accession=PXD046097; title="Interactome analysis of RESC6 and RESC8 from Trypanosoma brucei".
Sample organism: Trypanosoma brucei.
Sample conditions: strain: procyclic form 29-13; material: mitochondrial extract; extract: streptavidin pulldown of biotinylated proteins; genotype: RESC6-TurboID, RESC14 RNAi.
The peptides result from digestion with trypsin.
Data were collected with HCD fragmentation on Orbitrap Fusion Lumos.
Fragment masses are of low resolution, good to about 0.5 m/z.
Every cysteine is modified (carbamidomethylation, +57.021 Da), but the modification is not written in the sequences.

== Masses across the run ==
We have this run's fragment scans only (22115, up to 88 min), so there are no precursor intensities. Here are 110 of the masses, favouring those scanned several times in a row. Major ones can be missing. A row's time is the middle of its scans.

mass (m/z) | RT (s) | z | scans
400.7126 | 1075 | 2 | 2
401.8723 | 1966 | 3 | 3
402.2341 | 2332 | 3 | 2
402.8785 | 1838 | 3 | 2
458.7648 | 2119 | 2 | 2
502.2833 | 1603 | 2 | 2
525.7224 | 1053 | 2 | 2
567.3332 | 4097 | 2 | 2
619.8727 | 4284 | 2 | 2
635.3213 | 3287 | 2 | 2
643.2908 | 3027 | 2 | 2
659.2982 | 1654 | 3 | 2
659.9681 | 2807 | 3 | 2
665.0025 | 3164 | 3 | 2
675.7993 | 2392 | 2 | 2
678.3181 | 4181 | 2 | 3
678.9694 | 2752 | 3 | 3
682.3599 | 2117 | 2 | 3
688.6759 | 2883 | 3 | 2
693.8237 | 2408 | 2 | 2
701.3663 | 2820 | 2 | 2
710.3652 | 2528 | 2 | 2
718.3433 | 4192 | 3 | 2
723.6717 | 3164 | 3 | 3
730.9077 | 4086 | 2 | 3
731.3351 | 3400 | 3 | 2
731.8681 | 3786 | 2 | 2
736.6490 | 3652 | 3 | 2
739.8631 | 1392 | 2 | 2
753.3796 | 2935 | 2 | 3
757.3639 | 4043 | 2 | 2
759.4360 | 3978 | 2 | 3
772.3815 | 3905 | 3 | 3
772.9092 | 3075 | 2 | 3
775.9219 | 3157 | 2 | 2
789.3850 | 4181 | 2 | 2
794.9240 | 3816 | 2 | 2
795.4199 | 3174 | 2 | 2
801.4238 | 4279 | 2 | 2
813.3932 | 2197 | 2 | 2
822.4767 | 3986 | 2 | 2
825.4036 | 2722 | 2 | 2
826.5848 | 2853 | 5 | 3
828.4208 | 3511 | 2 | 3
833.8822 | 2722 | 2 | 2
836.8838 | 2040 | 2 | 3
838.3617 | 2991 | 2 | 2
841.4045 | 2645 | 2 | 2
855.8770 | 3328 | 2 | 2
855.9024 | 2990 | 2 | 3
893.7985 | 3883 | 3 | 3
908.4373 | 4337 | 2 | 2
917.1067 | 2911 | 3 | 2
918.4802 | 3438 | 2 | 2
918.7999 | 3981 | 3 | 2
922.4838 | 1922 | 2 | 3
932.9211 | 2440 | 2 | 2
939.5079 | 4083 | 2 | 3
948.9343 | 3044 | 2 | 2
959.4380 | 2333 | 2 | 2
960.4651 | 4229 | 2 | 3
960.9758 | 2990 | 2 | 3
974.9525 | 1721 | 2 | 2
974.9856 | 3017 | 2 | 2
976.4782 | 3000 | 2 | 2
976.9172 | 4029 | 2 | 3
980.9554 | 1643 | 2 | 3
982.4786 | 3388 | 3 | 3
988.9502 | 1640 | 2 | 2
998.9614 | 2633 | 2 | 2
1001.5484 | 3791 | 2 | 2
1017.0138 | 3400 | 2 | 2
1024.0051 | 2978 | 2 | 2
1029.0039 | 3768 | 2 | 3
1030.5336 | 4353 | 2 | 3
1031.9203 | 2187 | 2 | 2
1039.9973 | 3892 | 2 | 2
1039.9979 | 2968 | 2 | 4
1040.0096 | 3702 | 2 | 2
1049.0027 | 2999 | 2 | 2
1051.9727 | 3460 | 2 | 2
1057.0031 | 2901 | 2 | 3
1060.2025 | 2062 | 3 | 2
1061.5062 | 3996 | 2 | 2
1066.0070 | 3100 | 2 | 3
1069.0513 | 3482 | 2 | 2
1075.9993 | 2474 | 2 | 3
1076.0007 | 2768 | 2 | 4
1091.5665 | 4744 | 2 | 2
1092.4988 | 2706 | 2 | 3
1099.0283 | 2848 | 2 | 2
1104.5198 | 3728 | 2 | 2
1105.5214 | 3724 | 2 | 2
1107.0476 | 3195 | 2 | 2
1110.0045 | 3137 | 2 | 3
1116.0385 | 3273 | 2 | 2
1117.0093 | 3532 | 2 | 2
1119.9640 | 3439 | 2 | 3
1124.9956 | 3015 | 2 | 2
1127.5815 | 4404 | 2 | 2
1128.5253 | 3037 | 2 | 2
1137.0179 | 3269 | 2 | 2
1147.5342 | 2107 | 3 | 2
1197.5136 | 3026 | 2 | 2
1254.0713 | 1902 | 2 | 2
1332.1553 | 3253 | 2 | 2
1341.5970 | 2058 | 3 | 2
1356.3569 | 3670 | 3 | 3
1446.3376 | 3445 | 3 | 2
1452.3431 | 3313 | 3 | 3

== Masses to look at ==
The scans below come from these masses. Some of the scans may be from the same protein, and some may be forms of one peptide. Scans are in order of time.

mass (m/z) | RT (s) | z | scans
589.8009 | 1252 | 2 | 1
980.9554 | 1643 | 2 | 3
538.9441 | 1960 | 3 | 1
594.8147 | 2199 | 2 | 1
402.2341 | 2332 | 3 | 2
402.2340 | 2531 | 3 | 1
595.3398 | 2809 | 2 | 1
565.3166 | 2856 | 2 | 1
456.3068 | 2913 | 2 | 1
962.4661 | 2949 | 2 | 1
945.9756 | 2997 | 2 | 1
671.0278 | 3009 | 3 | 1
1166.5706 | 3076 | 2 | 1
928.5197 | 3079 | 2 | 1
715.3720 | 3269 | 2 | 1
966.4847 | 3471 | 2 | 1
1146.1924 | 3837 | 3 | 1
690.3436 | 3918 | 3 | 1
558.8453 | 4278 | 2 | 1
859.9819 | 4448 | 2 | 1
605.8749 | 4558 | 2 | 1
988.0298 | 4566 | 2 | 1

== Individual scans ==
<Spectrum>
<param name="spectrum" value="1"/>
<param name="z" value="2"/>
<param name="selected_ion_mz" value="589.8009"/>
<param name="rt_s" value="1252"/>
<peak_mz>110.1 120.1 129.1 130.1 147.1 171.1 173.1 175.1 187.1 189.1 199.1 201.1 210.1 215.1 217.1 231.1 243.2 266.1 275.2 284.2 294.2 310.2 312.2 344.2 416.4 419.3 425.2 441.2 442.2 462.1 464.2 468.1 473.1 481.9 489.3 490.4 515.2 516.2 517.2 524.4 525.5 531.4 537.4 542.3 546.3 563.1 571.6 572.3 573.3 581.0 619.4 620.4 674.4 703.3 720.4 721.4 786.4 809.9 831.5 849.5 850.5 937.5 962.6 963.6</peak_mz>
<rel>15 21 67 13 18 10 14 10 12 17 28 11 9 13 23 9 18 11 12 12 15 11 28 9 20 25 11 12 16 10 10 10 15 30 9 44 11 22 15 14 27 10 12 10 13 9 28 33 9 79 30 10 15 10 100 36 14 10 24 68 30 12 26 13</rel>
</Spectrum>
Hits:
- ESLETEAGSKK, 99%
Source protein: DNA-directed DNA polymerase (Tb11.02.0770, Q386I5)
Interpreted peaks:
m/z 129.1: y1-18
m/z 147.1: y1
m/z 189.1: a2
m/z 199.1: b2-18
m/z 217.1: b2
m/z 275.2: y2
m/z 310.2: y6(2+)
m/z 312.2: b3-18
m/z 419.3: y4
m/z 425.2: y8(2+)
m/z 441.2: b4-18
m/z 481.9: y9(2+)
m/z 490.4: y5
m/z 525.5: y10(2+)
m/z 542.3: b5-18
m/z 581.0: precursor-18(2+)
m/z 619.4: y6
m/z 620.4: y6 13C
m/z 720.4: y7
m/z 721.4: y7 13C
m/z 831.5: y8-18
m/z 849.5: y8
m/z 850.5: y8 13C
m/z 962.6: y9
m/z 963.6: y9 13C

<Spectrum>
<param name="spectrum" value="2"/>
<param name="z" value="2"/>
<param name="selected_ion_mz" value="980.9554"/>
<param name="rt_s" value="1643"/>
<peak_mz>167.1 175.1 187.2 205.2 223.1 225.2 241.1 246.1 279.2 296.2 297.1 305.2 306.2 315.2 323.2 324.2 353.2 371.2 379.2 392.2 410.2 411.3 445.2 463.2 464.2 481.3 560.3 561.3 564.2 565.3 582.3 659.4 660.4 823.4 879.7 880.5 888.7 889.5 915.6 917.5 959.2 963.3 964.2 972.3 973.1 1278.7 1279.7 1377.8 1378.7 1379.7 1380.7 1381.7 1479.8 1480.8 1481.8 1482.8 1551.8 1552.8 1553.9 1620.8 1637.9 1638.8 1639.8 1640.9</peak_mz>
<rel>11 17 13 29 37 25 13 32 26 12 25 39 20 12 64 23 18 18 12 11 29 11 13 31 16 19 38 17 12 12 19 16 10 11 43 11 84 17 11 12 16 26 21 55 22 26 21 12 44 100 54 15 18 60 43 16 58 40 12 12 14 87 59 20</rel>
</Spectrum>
Hits: no peptide assigned

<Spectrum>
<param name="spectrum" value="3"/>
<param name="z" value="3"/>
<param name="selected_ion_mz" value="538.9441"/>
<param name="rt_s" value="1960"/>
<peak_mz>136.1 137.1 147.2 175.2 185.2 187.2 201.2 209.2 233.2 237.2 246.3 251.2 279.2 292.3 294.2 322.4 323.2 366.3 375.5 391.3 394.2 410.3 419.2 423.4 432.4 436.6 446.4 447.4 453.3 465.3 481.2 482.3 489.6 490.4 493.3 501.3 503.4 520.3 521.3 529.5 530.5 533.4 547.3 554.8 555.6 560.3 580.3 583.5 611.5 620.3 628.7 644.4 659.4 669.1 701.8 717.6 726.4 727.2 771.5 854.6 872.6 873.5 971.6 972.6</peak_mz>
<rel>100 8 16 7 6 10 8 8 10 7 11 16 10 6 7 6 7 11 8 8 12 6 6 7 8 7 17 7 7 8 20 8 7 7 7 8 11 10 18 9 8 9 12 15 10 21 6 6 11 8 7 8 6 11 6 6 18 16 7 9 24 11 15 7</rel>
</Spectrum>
Hits:
- YDDLHVTSTHSLVK, 99%
Source protein: DNA-directed DNA polymerase (Tb11.02.0770, Q386I5)
Interpreted peaks:
m/z 136.1: Y immonium
m/z 147.2: y1
m/z 246.3: y2
m/z 251.2: a2
m/z 279.2: b2
m/z 292.3: y5(2+)
m/z 366.3: a3
m/z 394.2: b3
m/z 446.4: y4
m/z 533.4: precursor-18(3+)
m/z 554.8: y10(2+)
m/z 583.5: y5
m/z 611.5: y11(2+)
m/z 644.4: b5
m/z 669.1: y12(2+)
m/z 771.5: y7
m/z 854.6: y8-18
m/z 872.6: y8
m/z 873.5: y8 13C
m/z 971.6: y9
m/z 972.6: y9 13C

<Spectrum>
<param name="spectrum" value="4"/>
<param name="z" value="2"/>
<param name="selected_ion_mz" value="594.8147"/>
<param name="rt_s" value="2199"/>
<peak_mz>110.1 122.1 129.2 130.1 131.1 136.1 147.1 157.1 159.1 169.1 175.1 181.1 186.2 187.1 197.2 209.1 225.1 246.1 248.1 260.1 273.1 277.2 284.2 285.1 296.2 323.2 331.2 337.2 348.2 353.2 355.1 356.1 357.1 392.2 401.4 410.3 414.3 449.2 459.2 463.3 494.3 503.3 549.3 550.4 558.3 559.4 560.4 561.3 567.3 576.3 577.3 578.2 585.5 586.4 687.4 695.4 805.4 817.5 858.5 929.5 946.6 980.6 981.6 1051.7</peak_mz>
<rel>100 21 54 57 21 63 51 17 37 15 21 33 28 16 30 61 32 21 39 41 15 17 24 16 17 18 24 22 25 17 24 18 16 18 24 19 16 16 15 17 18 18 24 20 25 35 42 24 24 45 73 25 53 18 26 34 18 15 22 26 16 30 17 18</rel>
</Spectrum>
Hits:
- HACLGGVYALK, 99%
Source protein: Hydroxymethylglutaryl-CoA synthase (Tb08.11J15.640, Q57YL2)
Interpreted peaks:
m/z 129.2: y1-18
m/z 130.1: y1-17
m/z 136.1: Y immonium
m/z 147.1: y1
m/z 181.1: a2
m/z 209.1: b2
m/z 260.1: y2
m/z 331.2: y3
m/z 494.3: y4
m/z 695.4: b7
m/z 858.5: b8
m/z 929.5: b9
m/z 980.6: y9
m/z 981.6: y9 13C
m/z 1051.7: y10

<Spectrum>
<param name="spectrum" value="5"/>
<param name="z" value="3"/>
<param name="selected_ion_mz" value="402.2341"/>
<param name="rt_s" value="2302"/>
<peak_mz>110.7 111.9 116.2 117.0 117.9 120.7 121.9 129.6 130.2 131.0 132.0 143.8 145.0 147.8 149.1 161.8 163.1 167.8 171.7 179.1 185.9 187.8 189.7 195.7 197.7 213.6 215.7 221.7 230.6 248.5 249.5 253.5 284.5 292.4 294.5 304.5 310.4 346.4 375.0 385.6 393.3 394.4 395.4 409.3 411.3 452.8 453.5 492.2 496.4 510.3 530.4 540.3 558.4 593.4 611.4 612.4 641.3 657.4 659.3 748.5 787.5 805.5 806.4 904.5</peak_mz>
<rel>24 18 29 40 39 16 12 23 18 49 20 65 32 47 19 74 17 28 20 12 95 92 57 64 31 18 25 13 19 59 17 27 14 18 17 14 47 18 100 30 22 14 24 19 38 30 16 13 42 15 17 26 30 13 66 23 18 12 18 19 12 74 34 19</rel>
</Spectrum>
Hits:
- KGNVGKELGFR, 40%
- none of these, 60%
Source protein: Acireductone dioxygenase (Fe(2+)-requiring) (Tb04.5D20.430, Q57UT9), if the peptide is right
Interpreted peaks:
m/z 161.8: y2(2+)
m/z 195.7: b6(3+)
m/z 375.0: y6(2+)
m/z 453.5: y8(2+)
m/z 492.2: y4
m/z 510.3: y9(2+)

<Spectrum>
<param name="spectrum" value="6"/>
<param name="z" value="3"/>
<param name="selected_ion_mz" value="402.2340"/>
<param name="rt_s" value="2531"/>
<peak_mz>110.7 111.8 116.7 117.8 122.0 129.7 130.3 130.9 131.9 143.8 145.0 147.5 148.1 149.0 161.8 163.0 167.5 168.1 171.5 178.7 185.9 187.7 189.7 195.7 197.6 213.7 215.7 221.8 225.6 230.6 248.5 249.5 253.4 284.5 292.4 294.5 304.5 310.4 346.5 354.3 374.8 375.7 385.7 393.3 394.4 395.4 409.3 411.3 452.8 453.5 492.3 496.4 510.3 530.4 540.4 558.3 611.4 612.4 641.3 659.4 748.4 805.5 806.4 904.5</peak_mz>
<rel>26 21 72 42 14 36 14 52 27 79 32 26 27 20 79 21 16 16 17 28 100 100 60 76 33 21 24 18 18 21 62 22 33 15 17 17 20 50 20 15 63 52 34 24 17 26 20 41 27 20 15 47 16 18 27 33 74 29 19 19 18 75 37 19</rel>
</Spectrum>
Hits:
- KGNVGKELGFR, 45%
- none of these, 55%
Source protein: Acireductone dioxygenase (Fe(2+)-requiring) (Tb04.5D20.430, Q57UT9), if the peptide is right
Interpreted peaks:
m/z 161.8: y2(2+)
m/z 168.1: b2-18
m/z 195.7: b6(3+)
m/z 453.5: y8(2+)
m/z 492.3: y4
m/z 510.3: y9(2+)

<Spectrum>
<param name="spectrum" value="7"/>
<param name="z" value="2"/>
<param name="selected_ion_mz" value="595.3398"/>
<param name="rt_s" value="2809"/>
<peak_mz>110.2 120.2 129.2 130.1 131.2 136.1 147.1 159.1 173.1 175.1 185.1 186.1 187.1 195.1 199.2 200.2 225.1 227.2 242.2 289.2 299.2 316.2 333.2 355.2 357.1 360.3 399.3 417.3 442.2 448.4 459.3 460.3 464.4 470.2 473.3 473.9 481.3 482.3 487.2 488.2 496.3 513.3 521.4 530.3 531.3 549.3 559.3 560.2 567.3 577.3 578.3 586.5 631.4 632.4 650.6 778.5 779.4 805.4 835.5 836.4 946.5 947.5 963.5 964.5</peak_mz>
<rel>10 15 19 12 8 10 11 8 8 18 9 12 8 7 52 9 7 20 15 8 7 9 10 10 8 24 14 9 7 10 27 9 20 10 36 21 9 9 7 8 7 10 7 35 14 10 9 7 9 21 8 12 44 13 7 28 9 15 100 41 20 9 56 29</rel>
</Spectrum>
Hits:
- LLQGFTAVANR, 99%
Source protein: DNA-directed DNA polymerase (Tb11.02.0770, Q386I5)
Interpreted peaks:
m/z 120.2: F immonium
m/z 175.1: y1
m/z 199.2: a2
m/z 227.2: b2
m/z 289.2: y2
m/z 316.2: y6(2+)
m/z 355.2: b3
m/z 360.3: y3
m/z 442.2: y4-17
m/z 459.3: y4
m/z 460.3: y4 13C
m/z 473.3: y9-18(2+)
m/z 482.3: y9(2+)
m/z 513.3: y5-17
m/z 530.3: y5
m/z 531.3: y5 13C
m/z 559.3: b5
m/z 586.5: precursor-18(2+)
m/z 631.4: y6
m/z 632.4: y6 13C
m/z 778.5: y7
m/z 779.4: y7 13C
m/z 835.5: y8
m/z 836.4: y8 13C
m/z 946.5: y9-17
m/z 947.5: y9-17 13C
m/z 963.5: y9
m/z 964.5: y9 13C

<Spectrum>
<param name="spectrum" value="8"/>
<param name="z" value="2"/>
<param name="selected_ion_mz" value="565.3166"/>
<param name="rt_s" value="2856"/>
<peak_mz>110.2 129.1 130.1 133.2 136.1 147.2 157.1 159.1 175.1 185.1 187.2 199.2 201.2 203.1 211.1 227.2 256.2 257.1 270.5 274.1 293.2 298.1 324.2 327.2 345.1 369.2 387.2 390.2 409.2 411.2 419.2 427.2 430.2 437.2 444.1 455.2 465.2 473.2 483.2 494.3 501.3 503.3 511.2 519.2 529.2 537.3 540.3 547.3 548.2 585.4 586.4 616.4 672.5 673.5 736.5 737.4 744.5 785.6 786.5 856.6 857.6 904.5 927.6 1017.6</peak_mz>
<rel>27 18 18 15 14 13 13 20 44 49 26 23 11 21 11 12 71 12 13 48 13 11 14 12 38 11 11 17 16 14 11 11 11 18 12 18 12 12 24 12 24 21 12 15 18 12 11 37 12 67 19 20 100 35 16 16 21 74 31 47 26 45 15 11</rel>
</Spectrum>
Hits:
- DSAALSPLISR, 99%
Source protein: Uncharacterized protein (Tb11.47.0009, Q387B2)
Interpreted peaks:
m/z 157.1: y1-18
m/z 175.1: y1 or a2
m/z 185.1: b2-18
m/z 203.1: b2
m/z 256.2: b3-18
m/z 274.1: b3
m/z 293.2: y5(2+)
m/z 327.2: b4-18
m/z 345.1: b4
m/z 430.2: a5
m/z 585.4: y5
m/z 586.4: y5 13C
m/z 672.5: y6
m/z 673.5: y6 13C
m/z 785.6: y7
m/z 786.5: y7 13C
m/z 856.6: y8
m/z 857.6: y8 13C
m/z 927.6: y9

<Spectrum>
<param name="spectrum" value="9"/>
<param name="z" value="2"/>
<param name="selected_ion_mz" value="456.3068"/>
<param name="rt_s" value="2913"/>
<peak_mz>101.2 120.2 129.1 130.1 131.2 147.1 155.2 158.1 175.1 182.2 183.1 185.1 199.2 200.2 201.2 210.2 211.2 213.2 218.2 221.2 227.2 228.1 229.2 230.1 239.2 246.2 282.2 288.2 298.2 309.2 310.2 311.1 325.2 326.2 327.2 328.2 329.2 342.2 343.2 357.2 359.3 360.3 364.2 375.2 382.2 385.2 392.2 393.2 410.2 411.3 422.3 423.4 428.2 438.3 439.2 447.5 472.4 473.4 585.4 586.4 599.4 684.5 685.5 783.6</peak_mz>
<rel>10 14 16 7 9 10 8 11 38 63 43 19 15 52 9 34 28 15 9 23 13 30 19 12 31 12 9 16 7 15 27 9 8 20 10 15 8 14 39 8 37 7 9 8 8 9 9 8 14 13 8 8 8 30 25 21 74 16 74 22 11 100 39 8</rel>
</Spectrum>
Hits:
- QVVIILAR, 99%
Source protein: DNA-directed DNA polymerase (Tb11.02.0770, Q386I5)
Interpreted peaks:
m/z 101.2: a1
m/z 158.1: y1-17
m/z 175.1: y1
m/z 200.2: a2
m/z 210.2: b2-18
m/z 228.1: b2
m/z 246.2: y2
m/z 309.2: b3-18
m/z 310.2: b3-17
m/z 327.2: b3
m/z 342.2: y3-17
m/z 343.2: y6(2+)
m/z 359.3: y3
m/z 360.3: y3 13C
m/z 422.3: b4-18
m/z 447.5: precursor-18(2+)
m/z 472.4: y4
m/z 473.4: y4 13C
m/z 585.4: y5
m/z 586.4: y5 13C
m/z 684.5: y6
m/z 685.5: y6 13C
m/z 783.6: y7

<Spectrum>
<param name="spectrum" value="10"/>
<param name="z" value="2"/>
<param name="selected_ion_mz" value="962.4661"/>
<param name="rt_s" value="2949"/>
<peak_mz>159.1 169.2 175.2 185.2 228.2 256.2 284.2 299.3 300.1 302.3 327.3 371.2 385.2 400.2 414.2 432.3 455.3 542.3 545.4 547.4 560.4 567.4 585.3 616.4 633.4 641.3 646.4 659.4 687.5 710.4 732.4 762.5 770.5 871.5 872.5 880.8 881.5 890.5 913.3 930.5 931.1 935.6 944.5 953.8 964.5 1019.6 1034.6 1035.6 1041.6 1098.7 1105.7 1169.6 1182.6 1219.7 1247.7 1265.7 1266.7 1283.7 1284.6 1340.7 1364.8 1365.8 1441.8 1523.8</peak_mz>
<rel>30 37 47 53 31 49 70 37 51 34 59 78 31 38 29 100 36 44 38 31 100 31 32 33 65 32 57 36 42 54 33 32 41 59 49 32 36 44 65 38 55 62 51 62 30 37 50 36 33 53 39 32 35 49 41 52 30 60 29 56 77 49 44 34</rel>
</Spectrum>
Hits:
- VPSNNENAYTM(ox)AASAVLR, 99%
Source protein: Hydroxymethylglutaryl-CoA synthase (Tb08.11J15.640, Q57YL2)
Interpreted peaks:
m/z 169.2: a2
m/z 175.2: y1
m/z 256.2: a3
m/z 284.2: b3
m/z 545.4: y5
m/z 585.3: y11(2+)
m/z 616.4: y6
m/z 641.3: b6
m/z 687.5: y7
m/z 913.3: y17(2+)
m/z 935.6: y9
m/z 953.8: precursor-18(2+)
m/z 1098.7: y10
m/z 1169.6: y11
m/z 1283.7: y12
m/z 1284.6: y12 13C

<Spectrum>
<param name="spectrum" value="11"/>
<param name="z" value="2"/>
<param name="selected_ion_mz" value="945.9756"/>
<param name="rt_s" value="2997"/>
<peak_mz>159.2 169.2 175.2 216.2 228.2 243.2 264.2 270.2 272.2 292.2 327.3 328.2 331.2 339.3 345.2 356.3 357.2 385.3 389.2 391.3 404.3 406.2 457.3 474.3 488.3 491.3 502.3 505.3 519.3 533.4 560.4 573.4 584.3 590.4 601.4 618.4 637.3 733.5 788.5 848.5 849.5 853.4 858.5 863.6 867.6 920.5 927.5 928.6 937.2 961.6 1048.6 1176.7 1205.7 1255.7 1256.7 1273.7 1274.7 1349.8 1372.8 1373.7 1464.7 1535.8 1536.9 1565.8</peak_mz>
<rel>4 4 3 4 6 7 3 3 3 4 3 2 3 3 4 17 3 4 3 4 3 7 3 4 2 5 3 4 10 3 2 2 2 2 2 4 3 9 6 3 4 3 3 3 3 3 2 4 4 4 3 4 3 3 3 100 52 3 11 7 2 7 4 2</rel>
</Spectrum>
Hits:
- LNQYVPSQLDAEQVMR, 99%
Source protein: DNA-directed DNA polymerase (Tb11.02.0770, Q386I5)
Interpreted peaks:
m/z 175.2: y1
m/z 228.2: b2
m/z 339.3: b3-17
m/z 356.3: b3
m/z 357.2: b3 13C
m/z 491.3: a4
m/z 502.3: b4-17
m/z 519.3: b4
m/z 533.4: y4
m/z 590.4: a5
m/z 601.4: b5-17
m/z 618.4: b5
m/z 733.5: y6
m/z 848.5: y7
m/z 937.2: precursor-18(2+)
m/z 961.6: y8
m/z 1176.7: y10
m/z 1255.7: y11-18
m/z 1256.7: y11-17
m/z 1273.7: y11
m/z 1274.7: y11 13C
m/z 1372.8: y12
m/z 1373.7: y12 13C
m/z 1535.8: y13
m/z 1536.9: y13 13C

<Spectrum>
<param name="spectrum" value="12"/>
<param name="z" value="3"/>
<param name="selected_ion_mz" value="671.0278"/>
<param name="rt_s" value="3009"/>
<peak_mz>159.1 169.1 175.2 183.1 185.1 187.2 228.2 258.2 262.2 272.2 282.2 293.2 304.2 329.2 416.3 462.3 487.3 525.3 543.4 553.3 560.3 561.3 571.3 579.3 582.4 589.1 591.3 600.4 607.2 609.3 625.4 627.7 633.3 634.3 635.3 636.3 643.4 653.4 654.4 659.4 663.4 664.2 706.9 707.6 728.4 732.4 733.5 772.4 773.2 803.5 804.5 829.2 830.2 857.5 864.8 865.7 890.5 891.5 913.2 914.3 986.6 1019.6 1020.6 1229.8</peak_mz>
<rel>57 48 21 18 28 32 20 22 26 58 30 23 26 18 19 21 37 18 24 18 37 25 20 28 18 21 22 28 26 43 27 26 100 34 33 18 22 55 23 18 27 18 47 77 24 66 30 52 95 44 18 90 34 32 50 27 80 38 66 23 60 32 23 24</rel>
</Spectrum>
Hits:
- VSPALMSAASSIPLREEPR, 99%
Source protein: DNA-directed DNA polymerase (Tb11.02.0770, Q386I5)
Interpreted peaks:
m/z 159.1: a2
m/z 175.2: y1
m/z 187.2: b2
m/z 272.2: y2
m/z 553.3: y15(3+)
m/z 607.2: b13(2+)
m/z 609.3: y17(3+)
m/z 627.7: y11(2+)
m/z 663.4: y12(2+) or b14(2+)
m/z 706.9: y13(2+)
m/z 772.4: y14(2+)
m/z 829.2: y15(2+)
m/z 864.8: y16(2+)
m/z 913.2: y17(2+)

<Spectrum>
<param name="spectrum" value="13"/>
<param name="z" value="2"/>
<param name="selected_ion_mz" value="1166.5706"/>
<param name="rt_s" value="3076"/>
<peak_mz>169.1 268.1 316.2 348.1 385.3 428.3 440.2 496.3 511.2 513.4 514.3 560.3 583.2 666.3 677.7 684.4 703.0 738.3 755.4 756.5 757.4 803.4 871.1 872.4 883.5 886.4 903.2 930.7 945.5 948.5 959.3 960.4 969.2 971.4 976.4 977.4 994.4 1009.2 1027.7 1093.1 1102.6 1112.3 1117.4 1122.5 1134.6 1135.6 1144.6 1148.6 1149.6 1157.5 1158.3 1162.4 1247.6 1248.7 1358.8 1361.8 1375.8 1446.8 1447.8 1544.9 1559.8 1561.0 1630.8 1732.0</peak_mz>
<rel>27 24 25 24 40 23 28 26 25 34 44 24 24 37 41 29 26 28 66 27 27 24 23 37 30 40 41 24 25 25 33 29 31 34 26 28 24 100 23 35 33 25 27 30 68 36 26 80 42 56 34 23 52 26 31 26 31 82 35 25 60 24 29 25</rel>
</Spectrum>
Hits:
- (ac)-SADPTSTALAQLYVDEDKTHK, 99%
Source protein: Uncharacterized protein (Tb11.01.6510, Q381U7)
Interpreted peaks:
m/z 316.2: b3
m/z 385.3: y3
m/z 496.3: y4-17 or b5-18
m/z 513.4: y4
m/z 514.3: b5
m/z 583.2: b6-18
m/z 684.4: b7-18
m/z 755.4: b8-18
m/z 756.5: b8-18 13C
m/z 757.4: y6
m/z 872.4: y7
m/z 886.4: b9
m/z 971.4: y8
m/z 1009.2: y18(2+)
m/z 1134.6: y9
m/z 1135.6: y9 13C
m/z 1157.5: precursor-18(2+)
m/z 1247.6: y10
m/z 1248.7: y10 13C
m/z 1375.8: y11
m/z 1446.8: y12
m/z 1447.8: y12 13C
m/z 1559.8: y13
m/z 1561.0: y13 13C
m/z 1630.8: y14
m/z 1732.0: y15

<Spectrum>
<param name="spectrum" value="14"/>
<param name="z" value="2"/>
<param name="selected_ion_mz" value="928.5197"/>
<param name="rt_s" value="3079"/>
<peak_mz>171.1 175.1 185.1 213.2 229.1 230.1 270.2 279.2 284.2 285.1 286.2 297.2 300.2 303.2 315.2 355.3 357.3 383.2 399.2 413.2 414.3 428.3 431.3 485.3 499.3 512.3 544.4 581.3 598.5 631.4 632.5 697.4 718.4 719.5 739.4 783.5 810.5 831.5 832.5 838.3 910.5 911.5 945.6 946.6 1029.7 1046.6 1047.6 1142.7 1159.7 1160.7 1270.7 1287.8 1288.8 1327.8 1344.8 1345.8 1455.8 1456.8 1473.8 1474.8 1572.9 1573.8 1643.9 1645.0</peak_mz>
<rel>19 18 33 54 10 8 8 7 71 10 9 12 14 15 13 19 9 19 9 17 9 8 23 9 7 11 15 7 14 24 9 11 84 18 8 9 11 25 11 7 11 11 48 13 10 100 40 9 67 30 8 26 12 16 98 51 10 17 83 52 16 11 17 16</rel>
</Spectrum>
Hits:
- LVAVEGQLTNISSLQQR, 99%
Source protein: ATP synthase subunit gamma, mitochondrial (ATPF1G, A0A161CFW5)
Interpreted peaks:
m/z 175.1: y1
m/z 185.1: a2
m/z 213.2: b2
m/z 284.2: b3
m/z 303.2: y2
m/z 355.3: a4
m/z 383.2: b4
m/z 413.2: y3-18
m/z 431.3: y3
m/z 512.3: b5
m/z 544.4: y4
m/z 631.4: y5
m/z 632.5: y5 13C
m/z 697.4: b7
m/z 718.4: y6
m/z 719.5: y6 13C
m/z 810.5: b8
m/z 831.5: y7
m/z 832.5: y7 13C
m/z 945.6: y8
m/z 946.6: y8 13C
m/z 1029.7: y9-17
m/z 1046.6: y9
m/z 1047.6: y9 13C
m/z 1142.7: y10-17
m/z 1159.7: y10
m/z 1160.7: y10 13C
m/z 1270.7: y11-17
m/z 1287.8: y11
m/z 1288.8: y11 13C
m/z 1327.8: y12-17
m/z 1344.8: y12
m/z 1345.8: y12 13C
m/z 1455.8: y13-18
m/z 1456.8: y13-17
m/z 1473.8: y13
m/z 1474.8: y13 13C
m/z 1572.9: y14
m/z 1573.8: y14 13C
m/z 1643.9: y15
m/z 1645.0: y15 13C

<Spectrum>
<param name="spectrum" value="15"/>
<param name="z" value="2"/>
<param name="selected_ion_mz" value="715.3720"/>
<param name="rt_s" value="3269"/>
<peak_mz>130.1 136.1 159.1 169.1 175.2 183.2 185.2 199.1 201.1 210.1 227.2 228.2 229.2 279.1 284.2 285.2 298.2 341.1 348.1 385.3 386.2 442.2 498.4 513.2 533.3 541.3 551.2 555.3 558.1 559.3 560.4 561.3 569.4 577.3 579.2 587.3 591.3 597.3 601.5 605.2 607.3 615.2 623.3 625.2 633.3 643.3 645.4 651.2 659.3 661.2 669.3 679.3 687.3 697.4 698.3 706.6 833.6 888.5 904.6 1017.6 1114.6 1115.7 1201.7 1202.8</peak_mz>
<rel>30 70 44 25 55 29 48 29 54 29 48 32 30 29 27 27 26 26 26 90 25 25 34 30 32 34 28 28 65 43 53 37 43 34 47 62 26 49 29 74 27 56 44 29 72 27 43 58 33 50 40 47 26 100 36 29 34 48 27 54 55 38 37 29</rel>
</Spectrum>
Hits:
- EVSPENEFLPLR, 99%
Source protein: ATP-dependent DNA helicase-like PIF8 (PIF8, Q57VU6)
Interpreted peaks:
m/z 175.2: y1
m/z 201.1: a2
m/z 298.2: b3-18
m/z 385.3: y3
m/z 386.2: y3 13C
m/z 498.4: y4
m/z 558.1: y9(2+)
m/z 601.5: y10(2+)
m/z 645.4: y5
m/z 706.6: precursor-18(2+)
m/z 888.5: y7
m/z 1017.6: y8
m/z 1114.6: y9
m/z 1115.7: y9 13C
m/z 1201.7: y10
m/z 1202.8: y10 13C

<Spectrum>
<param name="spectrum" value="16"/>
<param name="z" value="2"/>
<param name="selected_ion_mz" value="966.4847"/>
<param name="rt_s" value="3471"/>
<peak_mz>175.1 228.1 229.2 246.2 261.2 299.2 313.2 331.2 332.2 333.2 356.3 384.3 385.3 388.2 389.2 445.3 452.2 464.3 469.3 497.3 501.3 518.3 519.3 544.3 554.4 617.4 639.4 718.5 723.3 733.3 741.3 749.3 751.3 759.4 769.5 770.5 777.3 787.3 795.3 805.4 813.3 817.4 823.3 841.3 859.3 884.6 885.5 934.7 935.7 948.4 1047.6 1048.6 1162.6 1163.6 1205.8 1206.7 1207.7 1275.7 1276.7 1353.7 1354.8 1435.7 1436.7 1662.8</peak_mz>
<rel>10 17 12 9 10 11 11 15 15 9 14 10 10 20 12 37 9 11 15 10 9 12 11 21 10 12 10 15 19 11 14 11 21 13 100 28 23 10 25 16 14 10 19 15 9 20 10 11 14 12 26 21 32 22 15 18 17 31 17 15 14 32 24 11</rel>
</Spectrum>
Hits:
- GVLGGLCLDYDPQVGGPSK, 99%
Source protein: Dynein, putative (Tb11.01.5910, Q382A7)
Interpreted peaks:
m/z 299.2: a4
m/z 313.2: y3-18
m/z 331.2: y3
m/z 356.3: a5
m/z 384.3: b5
m/z 388.2: y4
m/z 445.3: y5
m/z 469.3: a6
m/z 497.3: b6
m/z 544.3: y6
m/z 639.4: b7-18
m/z 718.5: y13(2+)
m/z 769.5: y8
m/z 770.5: b8
m/z 884.6: y9
m/z 1047.6: y10
m/z 1162.6: y11
m/z 1275.7: y12
m/z 1276.7: y12 13C
m/z 1435.7: y13
m/z 1436.7: y13 13C
m/z 1662.8: y16

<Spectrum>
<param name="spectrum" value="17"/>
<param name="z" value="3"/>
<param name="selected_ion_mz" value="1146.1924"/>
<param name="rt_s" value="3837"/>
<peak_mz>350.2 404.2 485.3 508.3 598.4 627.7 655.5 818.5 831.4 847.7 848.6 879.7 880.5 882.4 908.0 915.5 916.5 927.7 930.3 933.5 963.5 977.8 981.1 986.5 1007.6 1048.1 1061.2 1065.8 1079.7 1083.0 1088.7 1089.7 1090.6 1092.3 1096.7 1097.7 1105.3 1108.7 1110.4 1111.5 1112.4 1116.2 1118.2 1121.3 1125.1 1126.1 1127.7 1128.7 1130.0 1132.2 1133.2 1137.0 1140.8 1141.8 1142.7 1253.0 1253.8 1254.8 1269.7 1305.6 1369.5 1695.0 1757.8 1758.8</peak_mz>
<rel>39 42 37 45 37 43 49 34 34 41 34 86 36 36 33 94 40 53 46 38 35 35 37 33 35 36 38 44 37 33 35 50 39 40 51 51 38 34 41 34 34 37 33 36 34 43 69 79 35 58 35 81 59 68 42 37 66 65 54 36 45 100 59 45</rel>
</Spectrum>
Hits:
- YEGWYSISDESFLTPQN(deam)ITDGVDKDGNPCK, 50%
- YEGWYSISDESFLTPQNITDGVDKDGNPCK at M+1, 25%
- YEGWYSISDESFLTPQ(deam)NITDGVDKDGNPCK, 15%
Source protein: methionine--tRNA ligase (Tb10.70.6470, Q38C91)
Interpreted peaks for the leading candidate:
m/z 350.2: b3
m/z 404.2: y3
m/z 818.5: y7
m/z 831.4: y15(2+)
m/z 930.3: y17(2+)
m/z 933.5: y8
m/z 986.5: b8
m/z 1089.7: y10
m/z 1090.6: y10 13C
m/z 1253.0: b22(2+)
m/z 1269.7: y23(2+)
m/z 1305.6: y12
m/z 1369.5: y25(2+)

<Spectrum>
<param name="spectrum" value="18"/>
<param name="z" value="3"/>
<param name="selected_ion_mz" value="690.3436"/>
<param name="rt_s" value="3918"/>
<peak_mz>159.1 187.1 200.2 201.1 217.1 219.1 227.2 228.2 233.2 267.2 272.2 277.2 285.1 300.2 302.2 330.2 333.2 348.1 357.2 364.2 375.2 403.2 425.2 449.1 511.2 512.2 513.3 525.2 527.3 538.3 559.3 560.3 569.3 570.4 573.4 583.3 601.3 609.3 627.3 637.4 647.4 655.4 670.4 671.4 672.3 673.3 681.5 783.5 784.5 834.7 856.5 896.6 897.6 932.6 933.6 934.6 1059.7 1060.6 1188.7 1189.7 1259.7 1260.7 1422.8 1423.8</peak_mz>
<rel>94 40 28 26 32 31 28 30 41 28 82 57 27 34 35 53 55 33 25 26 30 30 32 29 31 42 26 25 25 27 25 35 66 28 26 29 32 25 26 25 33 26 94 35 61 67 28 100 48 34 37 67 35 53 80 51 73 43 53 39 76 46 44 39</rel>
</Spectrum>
Hits:
- IWDTMYAEYLLTGHEVK, 99%
Source protein: DNA-directed DNA polymerase (Tb11.02.0770, Q386I5)
Interpreted peaks:
m/z 159.1: W immonium
m/z 228.2: y2-18
m/z 272.2: a2
m/z 285.1: y5(2+)
m/z 300.2: b2
m/z 357.2: y3-18
m/z 375.2: y3
m/z 449.1: y8(2+)
m/z 512.2: y4
m/z 569.3: y5
m/z 570.4: y5 13C
m/z 647.4: b5
m/z 670.4: y6
m/z 671.4: y6 13C
m/z 783.5: y7
m/z 784.5: y7 13C
m/z 896.6: y8
m/z 897.6: y8 13C
m/z 1059.7: y9
m/z 1060.6: y9 13C
m/z 1188.7: y10
m/z 1189.7: y10 13C
m/z 1259.7: y11
m/z 1260.7: y11 13C
m/z 1422.8: y12
m/z 1423.8: y12 13C

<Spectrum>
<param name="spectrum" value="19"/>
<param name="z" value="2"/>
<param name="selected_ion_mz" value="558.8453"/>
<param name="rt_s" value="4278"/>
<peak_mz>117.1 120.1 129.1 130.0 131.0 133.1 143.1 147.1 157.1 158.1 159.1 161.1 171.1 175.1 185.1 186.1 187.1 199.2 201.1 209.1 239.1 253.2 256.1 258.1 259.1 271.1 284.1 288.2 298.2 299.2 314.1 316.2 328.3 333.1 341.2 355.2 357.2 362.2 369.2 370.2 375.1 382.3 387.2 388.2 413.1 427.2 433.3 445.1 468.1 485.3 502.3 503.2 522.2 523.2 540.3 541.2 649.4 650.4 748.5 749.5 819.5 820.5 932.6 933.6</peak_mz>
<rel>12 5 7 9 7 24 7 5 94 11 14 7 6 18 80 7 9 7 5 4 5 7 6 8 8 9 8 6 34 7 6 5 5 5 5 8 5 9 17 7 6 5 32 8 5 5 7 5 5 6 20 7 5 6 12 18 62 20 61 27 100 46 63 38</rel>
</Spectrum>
Hits:
- AIIAVFDVLR, 99%
Source protein: methionine--tRNA ligase (Tb10.70.6470, Q38C91)
Interpreted peaks:
m/z 120.1: F immonium
m/z 157.1: a2 or y1-18
m/z 175.1: y1
m/z 185.1: b2
m/z 271.1: y2-17
m/z 288.2: y2
m/z 298.2: b3
m/z 341.2: a4
m/z 369.2: b4
m/z 387.2: y3
m/z 388.2: y3 13C
m/z 485.3: y4-17
m/z 502.3: y4
m/z 503.2: y4 13C
m/z 649.4: y5
m/z 650.4: y5 13C
m/z 748.5: y6
m/z 749.5: y6 13C
m/z 819.5: y7
m/z 820.5: y7 13C
m/z 932.6: y8
m/z 933.6: y8 13C

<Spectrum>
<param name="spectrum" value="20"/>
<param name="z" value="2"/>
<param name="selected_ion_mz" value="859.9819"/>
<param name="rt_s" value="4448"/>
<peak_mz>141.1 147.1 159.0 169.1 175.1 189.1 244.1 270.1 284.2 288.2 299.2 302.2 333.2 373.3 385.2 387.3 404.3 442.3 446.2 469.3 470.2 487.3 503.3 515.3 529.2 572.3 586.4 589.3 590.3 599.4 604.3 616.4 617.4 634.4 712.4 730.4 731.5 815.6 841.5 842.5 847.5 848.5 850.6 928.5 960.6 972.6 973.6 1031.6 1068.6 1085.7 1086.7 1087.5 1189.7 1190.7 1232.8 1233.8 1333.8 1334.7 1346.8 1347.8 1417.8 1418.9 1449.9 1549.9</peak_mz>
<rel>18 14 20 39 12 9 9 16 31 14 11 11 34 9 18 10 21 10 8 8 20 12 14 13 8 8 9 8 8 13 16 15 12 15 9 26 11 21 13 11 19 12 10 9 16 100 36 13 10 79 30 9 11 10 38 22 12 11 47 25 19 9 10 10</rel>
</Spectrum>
Hits:
- TSLANFIIENTQVLR, 99%
Source protein: Uncharacterized protein (Tb11.47.0009, Q387B2)
Interpreted peaks:
m/z 175.1: y1
m/z 189.1: b2
m/z 284.2: b3-18
m/z 288.2: y2
m/z 302.2: b3
m/z 373.3: b4
m/z 387.3: y3
m/z 469.3: b5-18
m/z 470.2: b5-17
m/z 487.3: b5
m/z 515.3: y4
m/z 599.4: y5-17
m/z 616.4: y5
m/z 634.4: b6
m/z 712.4: y6-18
m/z 730.4: y6
m/z 731.5: y6 13C
m/z 841.5: y7-18
m/z 972.6: y8
m/z 973.6: y8 13C
m/z 1085.7: y9
m/z 1086.7: y9 13C
m/z 1232.8: y10
m/z 1233.8: y10 13C
m/z 1346.8: y11
m/z 1347.8: y11 13C
m/z 1417.8: y12
m/z 1418.9: y12 13C

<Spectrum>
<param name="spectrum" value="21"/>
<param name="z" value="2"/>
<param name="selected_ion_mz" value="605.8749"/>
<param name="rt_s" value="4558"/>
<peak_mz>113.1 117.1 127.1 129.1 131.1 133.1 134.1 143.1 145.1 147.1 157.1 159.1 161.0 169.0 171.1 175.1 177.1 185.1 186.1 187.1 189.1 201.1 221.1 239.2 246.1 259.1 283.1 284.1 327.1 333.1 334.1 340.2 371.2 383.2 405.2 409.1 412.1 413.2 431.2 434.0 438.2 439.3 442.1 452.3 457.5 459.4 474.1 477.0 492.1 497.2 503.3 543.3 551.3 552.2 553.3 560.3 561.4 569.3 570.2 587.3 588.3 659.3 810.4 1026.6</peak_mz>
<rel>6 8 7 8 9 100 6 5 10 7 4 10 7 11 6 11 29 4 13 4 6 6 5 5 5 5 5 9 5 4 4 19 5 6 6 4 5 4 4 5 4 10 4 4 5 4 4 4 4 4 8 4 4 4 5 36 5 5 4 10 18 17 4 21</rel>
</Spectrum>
Hits:
- QLPIVVGVASAR at M+1, 80%
- none of these, 20%
Source protein: Cilia- and flagella-associated protein 61 N-terminal domain-containing protein (Tb07.27M11.570, Q57WR9), if the peptide is right
Interpreted peaks:
m/z 157.1: y1-18
m/z 175.1: y1
m/z 246.1: y2
m/z 333.1: y3
m/z 452.3: b4
m/z 503.3: y5
m/z 543.3: y6-17
m/z 551.3: b5
m/z 560.3: y6
m/z 561.4: y6 13C
m/z 659.3: y7

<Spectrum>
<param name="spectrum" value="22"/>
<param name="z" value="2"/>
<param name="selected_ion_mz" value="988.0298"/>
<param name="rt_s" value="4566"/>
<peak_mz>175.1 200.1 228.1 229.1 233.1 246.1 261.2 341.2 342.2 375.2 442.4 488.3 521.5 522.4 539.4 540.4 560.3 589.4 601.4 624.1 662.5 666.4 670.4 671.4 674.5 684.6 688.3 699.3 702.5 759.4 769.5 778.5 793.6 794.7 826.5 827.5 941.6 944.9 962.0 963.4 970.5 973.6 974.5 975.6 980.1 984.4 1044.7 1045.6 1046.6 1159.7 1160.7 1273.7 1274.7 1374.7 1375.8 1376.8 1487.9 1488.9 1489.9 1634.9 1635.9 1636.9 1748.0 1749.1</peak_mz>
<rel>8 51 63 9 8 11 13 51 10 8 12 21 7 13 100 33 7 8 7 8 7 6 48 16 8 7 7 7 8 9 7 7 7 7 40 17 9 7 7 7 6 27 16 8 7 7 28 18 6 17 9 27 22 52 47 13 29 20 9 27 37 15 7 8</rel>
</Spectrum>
Hits:
- NIIFLTNDAFGVMPPVAR, 99%
Source protein: phosphoenolpyruvate carboxykinase (ATP) (28H13.455, Q586V2)
Interpreted peaks:
m/z 175.1: y1
m/z 200.1: a2
m/z 228.1: b2
m/z 246.1: y2
m/z 341.2: b3
m/z 442.4: y4
m/z 488.3: b4
m/z 521.5: y5-18
m/z 522.4: y5-17
m/z 539.4: y5
m/z 540.4: y5 13C
m/z 601.4: b5
m/z 670.4: y6
m/z 671.4: y6 13C
m/z 674.5: a6
m/z 684.6: b6-18
m/z 702.5: b6
m/z 769.5: y7
m/z 826.5: y8
m/z 827.5: y8 13C
m/z 973.6: y9
m/z 974.5: y9 13C
m/z 984.4: b9-18
m/z 1044.7: y10
m/z 1045.6: y10 13C
m/z 1159.7: y11
m/z 1160.7: y11 13C
m/z 1273.7: y12
m/z 1274.7: y12 13C
m/z 1374.7: y13
m/z 1375.8: y13 13C
m/z 1487.9: y14
m/z 1488.9: y14 13C
m/z 1634.9: y15
m/z 1748.0: y16
m/z 1749.1: y16 13C

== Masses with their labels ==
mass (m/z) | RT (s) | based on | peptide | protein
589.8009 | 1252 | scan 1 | ESLETEAGSKK | DNA-directed DNA polymerase (Q386I5)
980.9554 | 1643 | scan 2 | not assigned | -
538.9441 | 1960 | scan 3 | YDDLHVTSTHSLVK | DNA-directed DNA polymerase (Q386I5)
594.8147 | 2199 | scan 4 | HACLGGVYALK | Tb08.11J15.640
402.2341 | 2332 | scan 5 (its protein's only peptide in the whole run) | KGNVGKELGFR (only a guess) | Tb04.5D20.430, if the peptide is right (rests on one peptide)
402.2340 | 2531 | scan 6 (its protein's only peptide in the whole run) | KGNVGKELGFR (only a guess) | Tb04.5D20.430, if the peptide is right (rests on one peptide)
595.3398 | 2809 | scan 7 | LLQGFTAVANR | DNA-directed DNA polymerase (Q386I5)
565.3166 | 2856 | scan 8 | DSAALSPLISR | Uncharacterized protein (Q387B2)
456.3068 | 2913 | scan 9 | QVVIILAR | DNA-directed DNA polymerase (Q386I5)
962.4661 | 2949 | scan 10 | VPSNNENAYTM(ox)AASAVLR | Tb08.11J15.640
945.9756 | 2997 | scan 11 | LNQYVPSQLDAEQVMR | DNA-directed DNA polymerase (Q386I5)
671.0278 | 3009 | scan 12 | VSPALMSAASSIPLREEPR | DNA-directed DNA polymerase (Q386I5)
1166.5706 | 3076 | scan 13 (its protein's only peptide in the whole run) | (ac)-SADPTSTALAQLYVDEDKTHK | Uncharacterized protein (Q381U7) (rests on one peptide)
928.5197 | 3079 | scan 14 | LVAVEGQLTNISSLQQR | ATPF1G
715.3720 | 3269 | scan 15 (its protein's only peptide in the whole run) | EVSPENEFLPLR | PIF8 (rests on one peptide)
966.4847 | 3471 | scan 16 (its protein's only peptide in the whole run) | GVLGGLCLDYDPQVGGPSK | Dynein, putative (Q382A7) (rests on one peptide)
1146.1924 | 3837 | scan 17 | YEGWYSISDESFLTPQN(deam)ITDGVDKDGNPCK (uncertain) | methionine--tRNA ligase (Q38C91)
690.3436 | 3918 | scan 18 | IWDTMYAEYLLTGHEVK | DNA-directed DNA polymerase (Q386I5)
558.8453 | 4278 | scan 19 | AIIAVFDVLR | methionine--tRNA ligase (Q38C91)
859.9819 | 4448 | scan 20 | TSLANFIIENTQVLR | Uncharacterized protein (Q387B2)
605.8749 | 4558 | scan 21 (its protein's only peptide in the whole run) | QLPIVVGVASAR at M+1 (uncertain) | Tb07.27M11.570, if the peptide is right (rests on one peptide)
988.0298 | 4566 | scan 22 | NIIFLTNDAFGVMPPVAR | 28H13.455

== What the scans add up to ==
- Scans 1, 3, 7, 9, 11, 12 and 18: 7 peptides of DNA-directed DNA polymerase (Tb11.02.0770, Q386I5). These scans cover residues 417-427, 436-454, 575-588, 634-650, 719-726, 1129-1139 and 1215-1230 of its 1629 residues.
- Scans 4 and 10: 2 peptides of Hydroxymethylglutaryl-CoA synthase (Tb08.11J15.640, Q57YL2). These scans cover residues 49-66 and 125-135 of its 499 residues.
- Scans 8 and 20: 2 peptides of Uncharacterized protein (Tb11.47.0009, Q387B2). These scans cover residues 134-144 and 246-260 of its 845 residues.
- Scans 17 and 19: 2 peptides of methionine--tRNA ligase (Tb10.70.6470, Q38C91). These scans cover residues 359-388 and 664-673 of its 773 residues.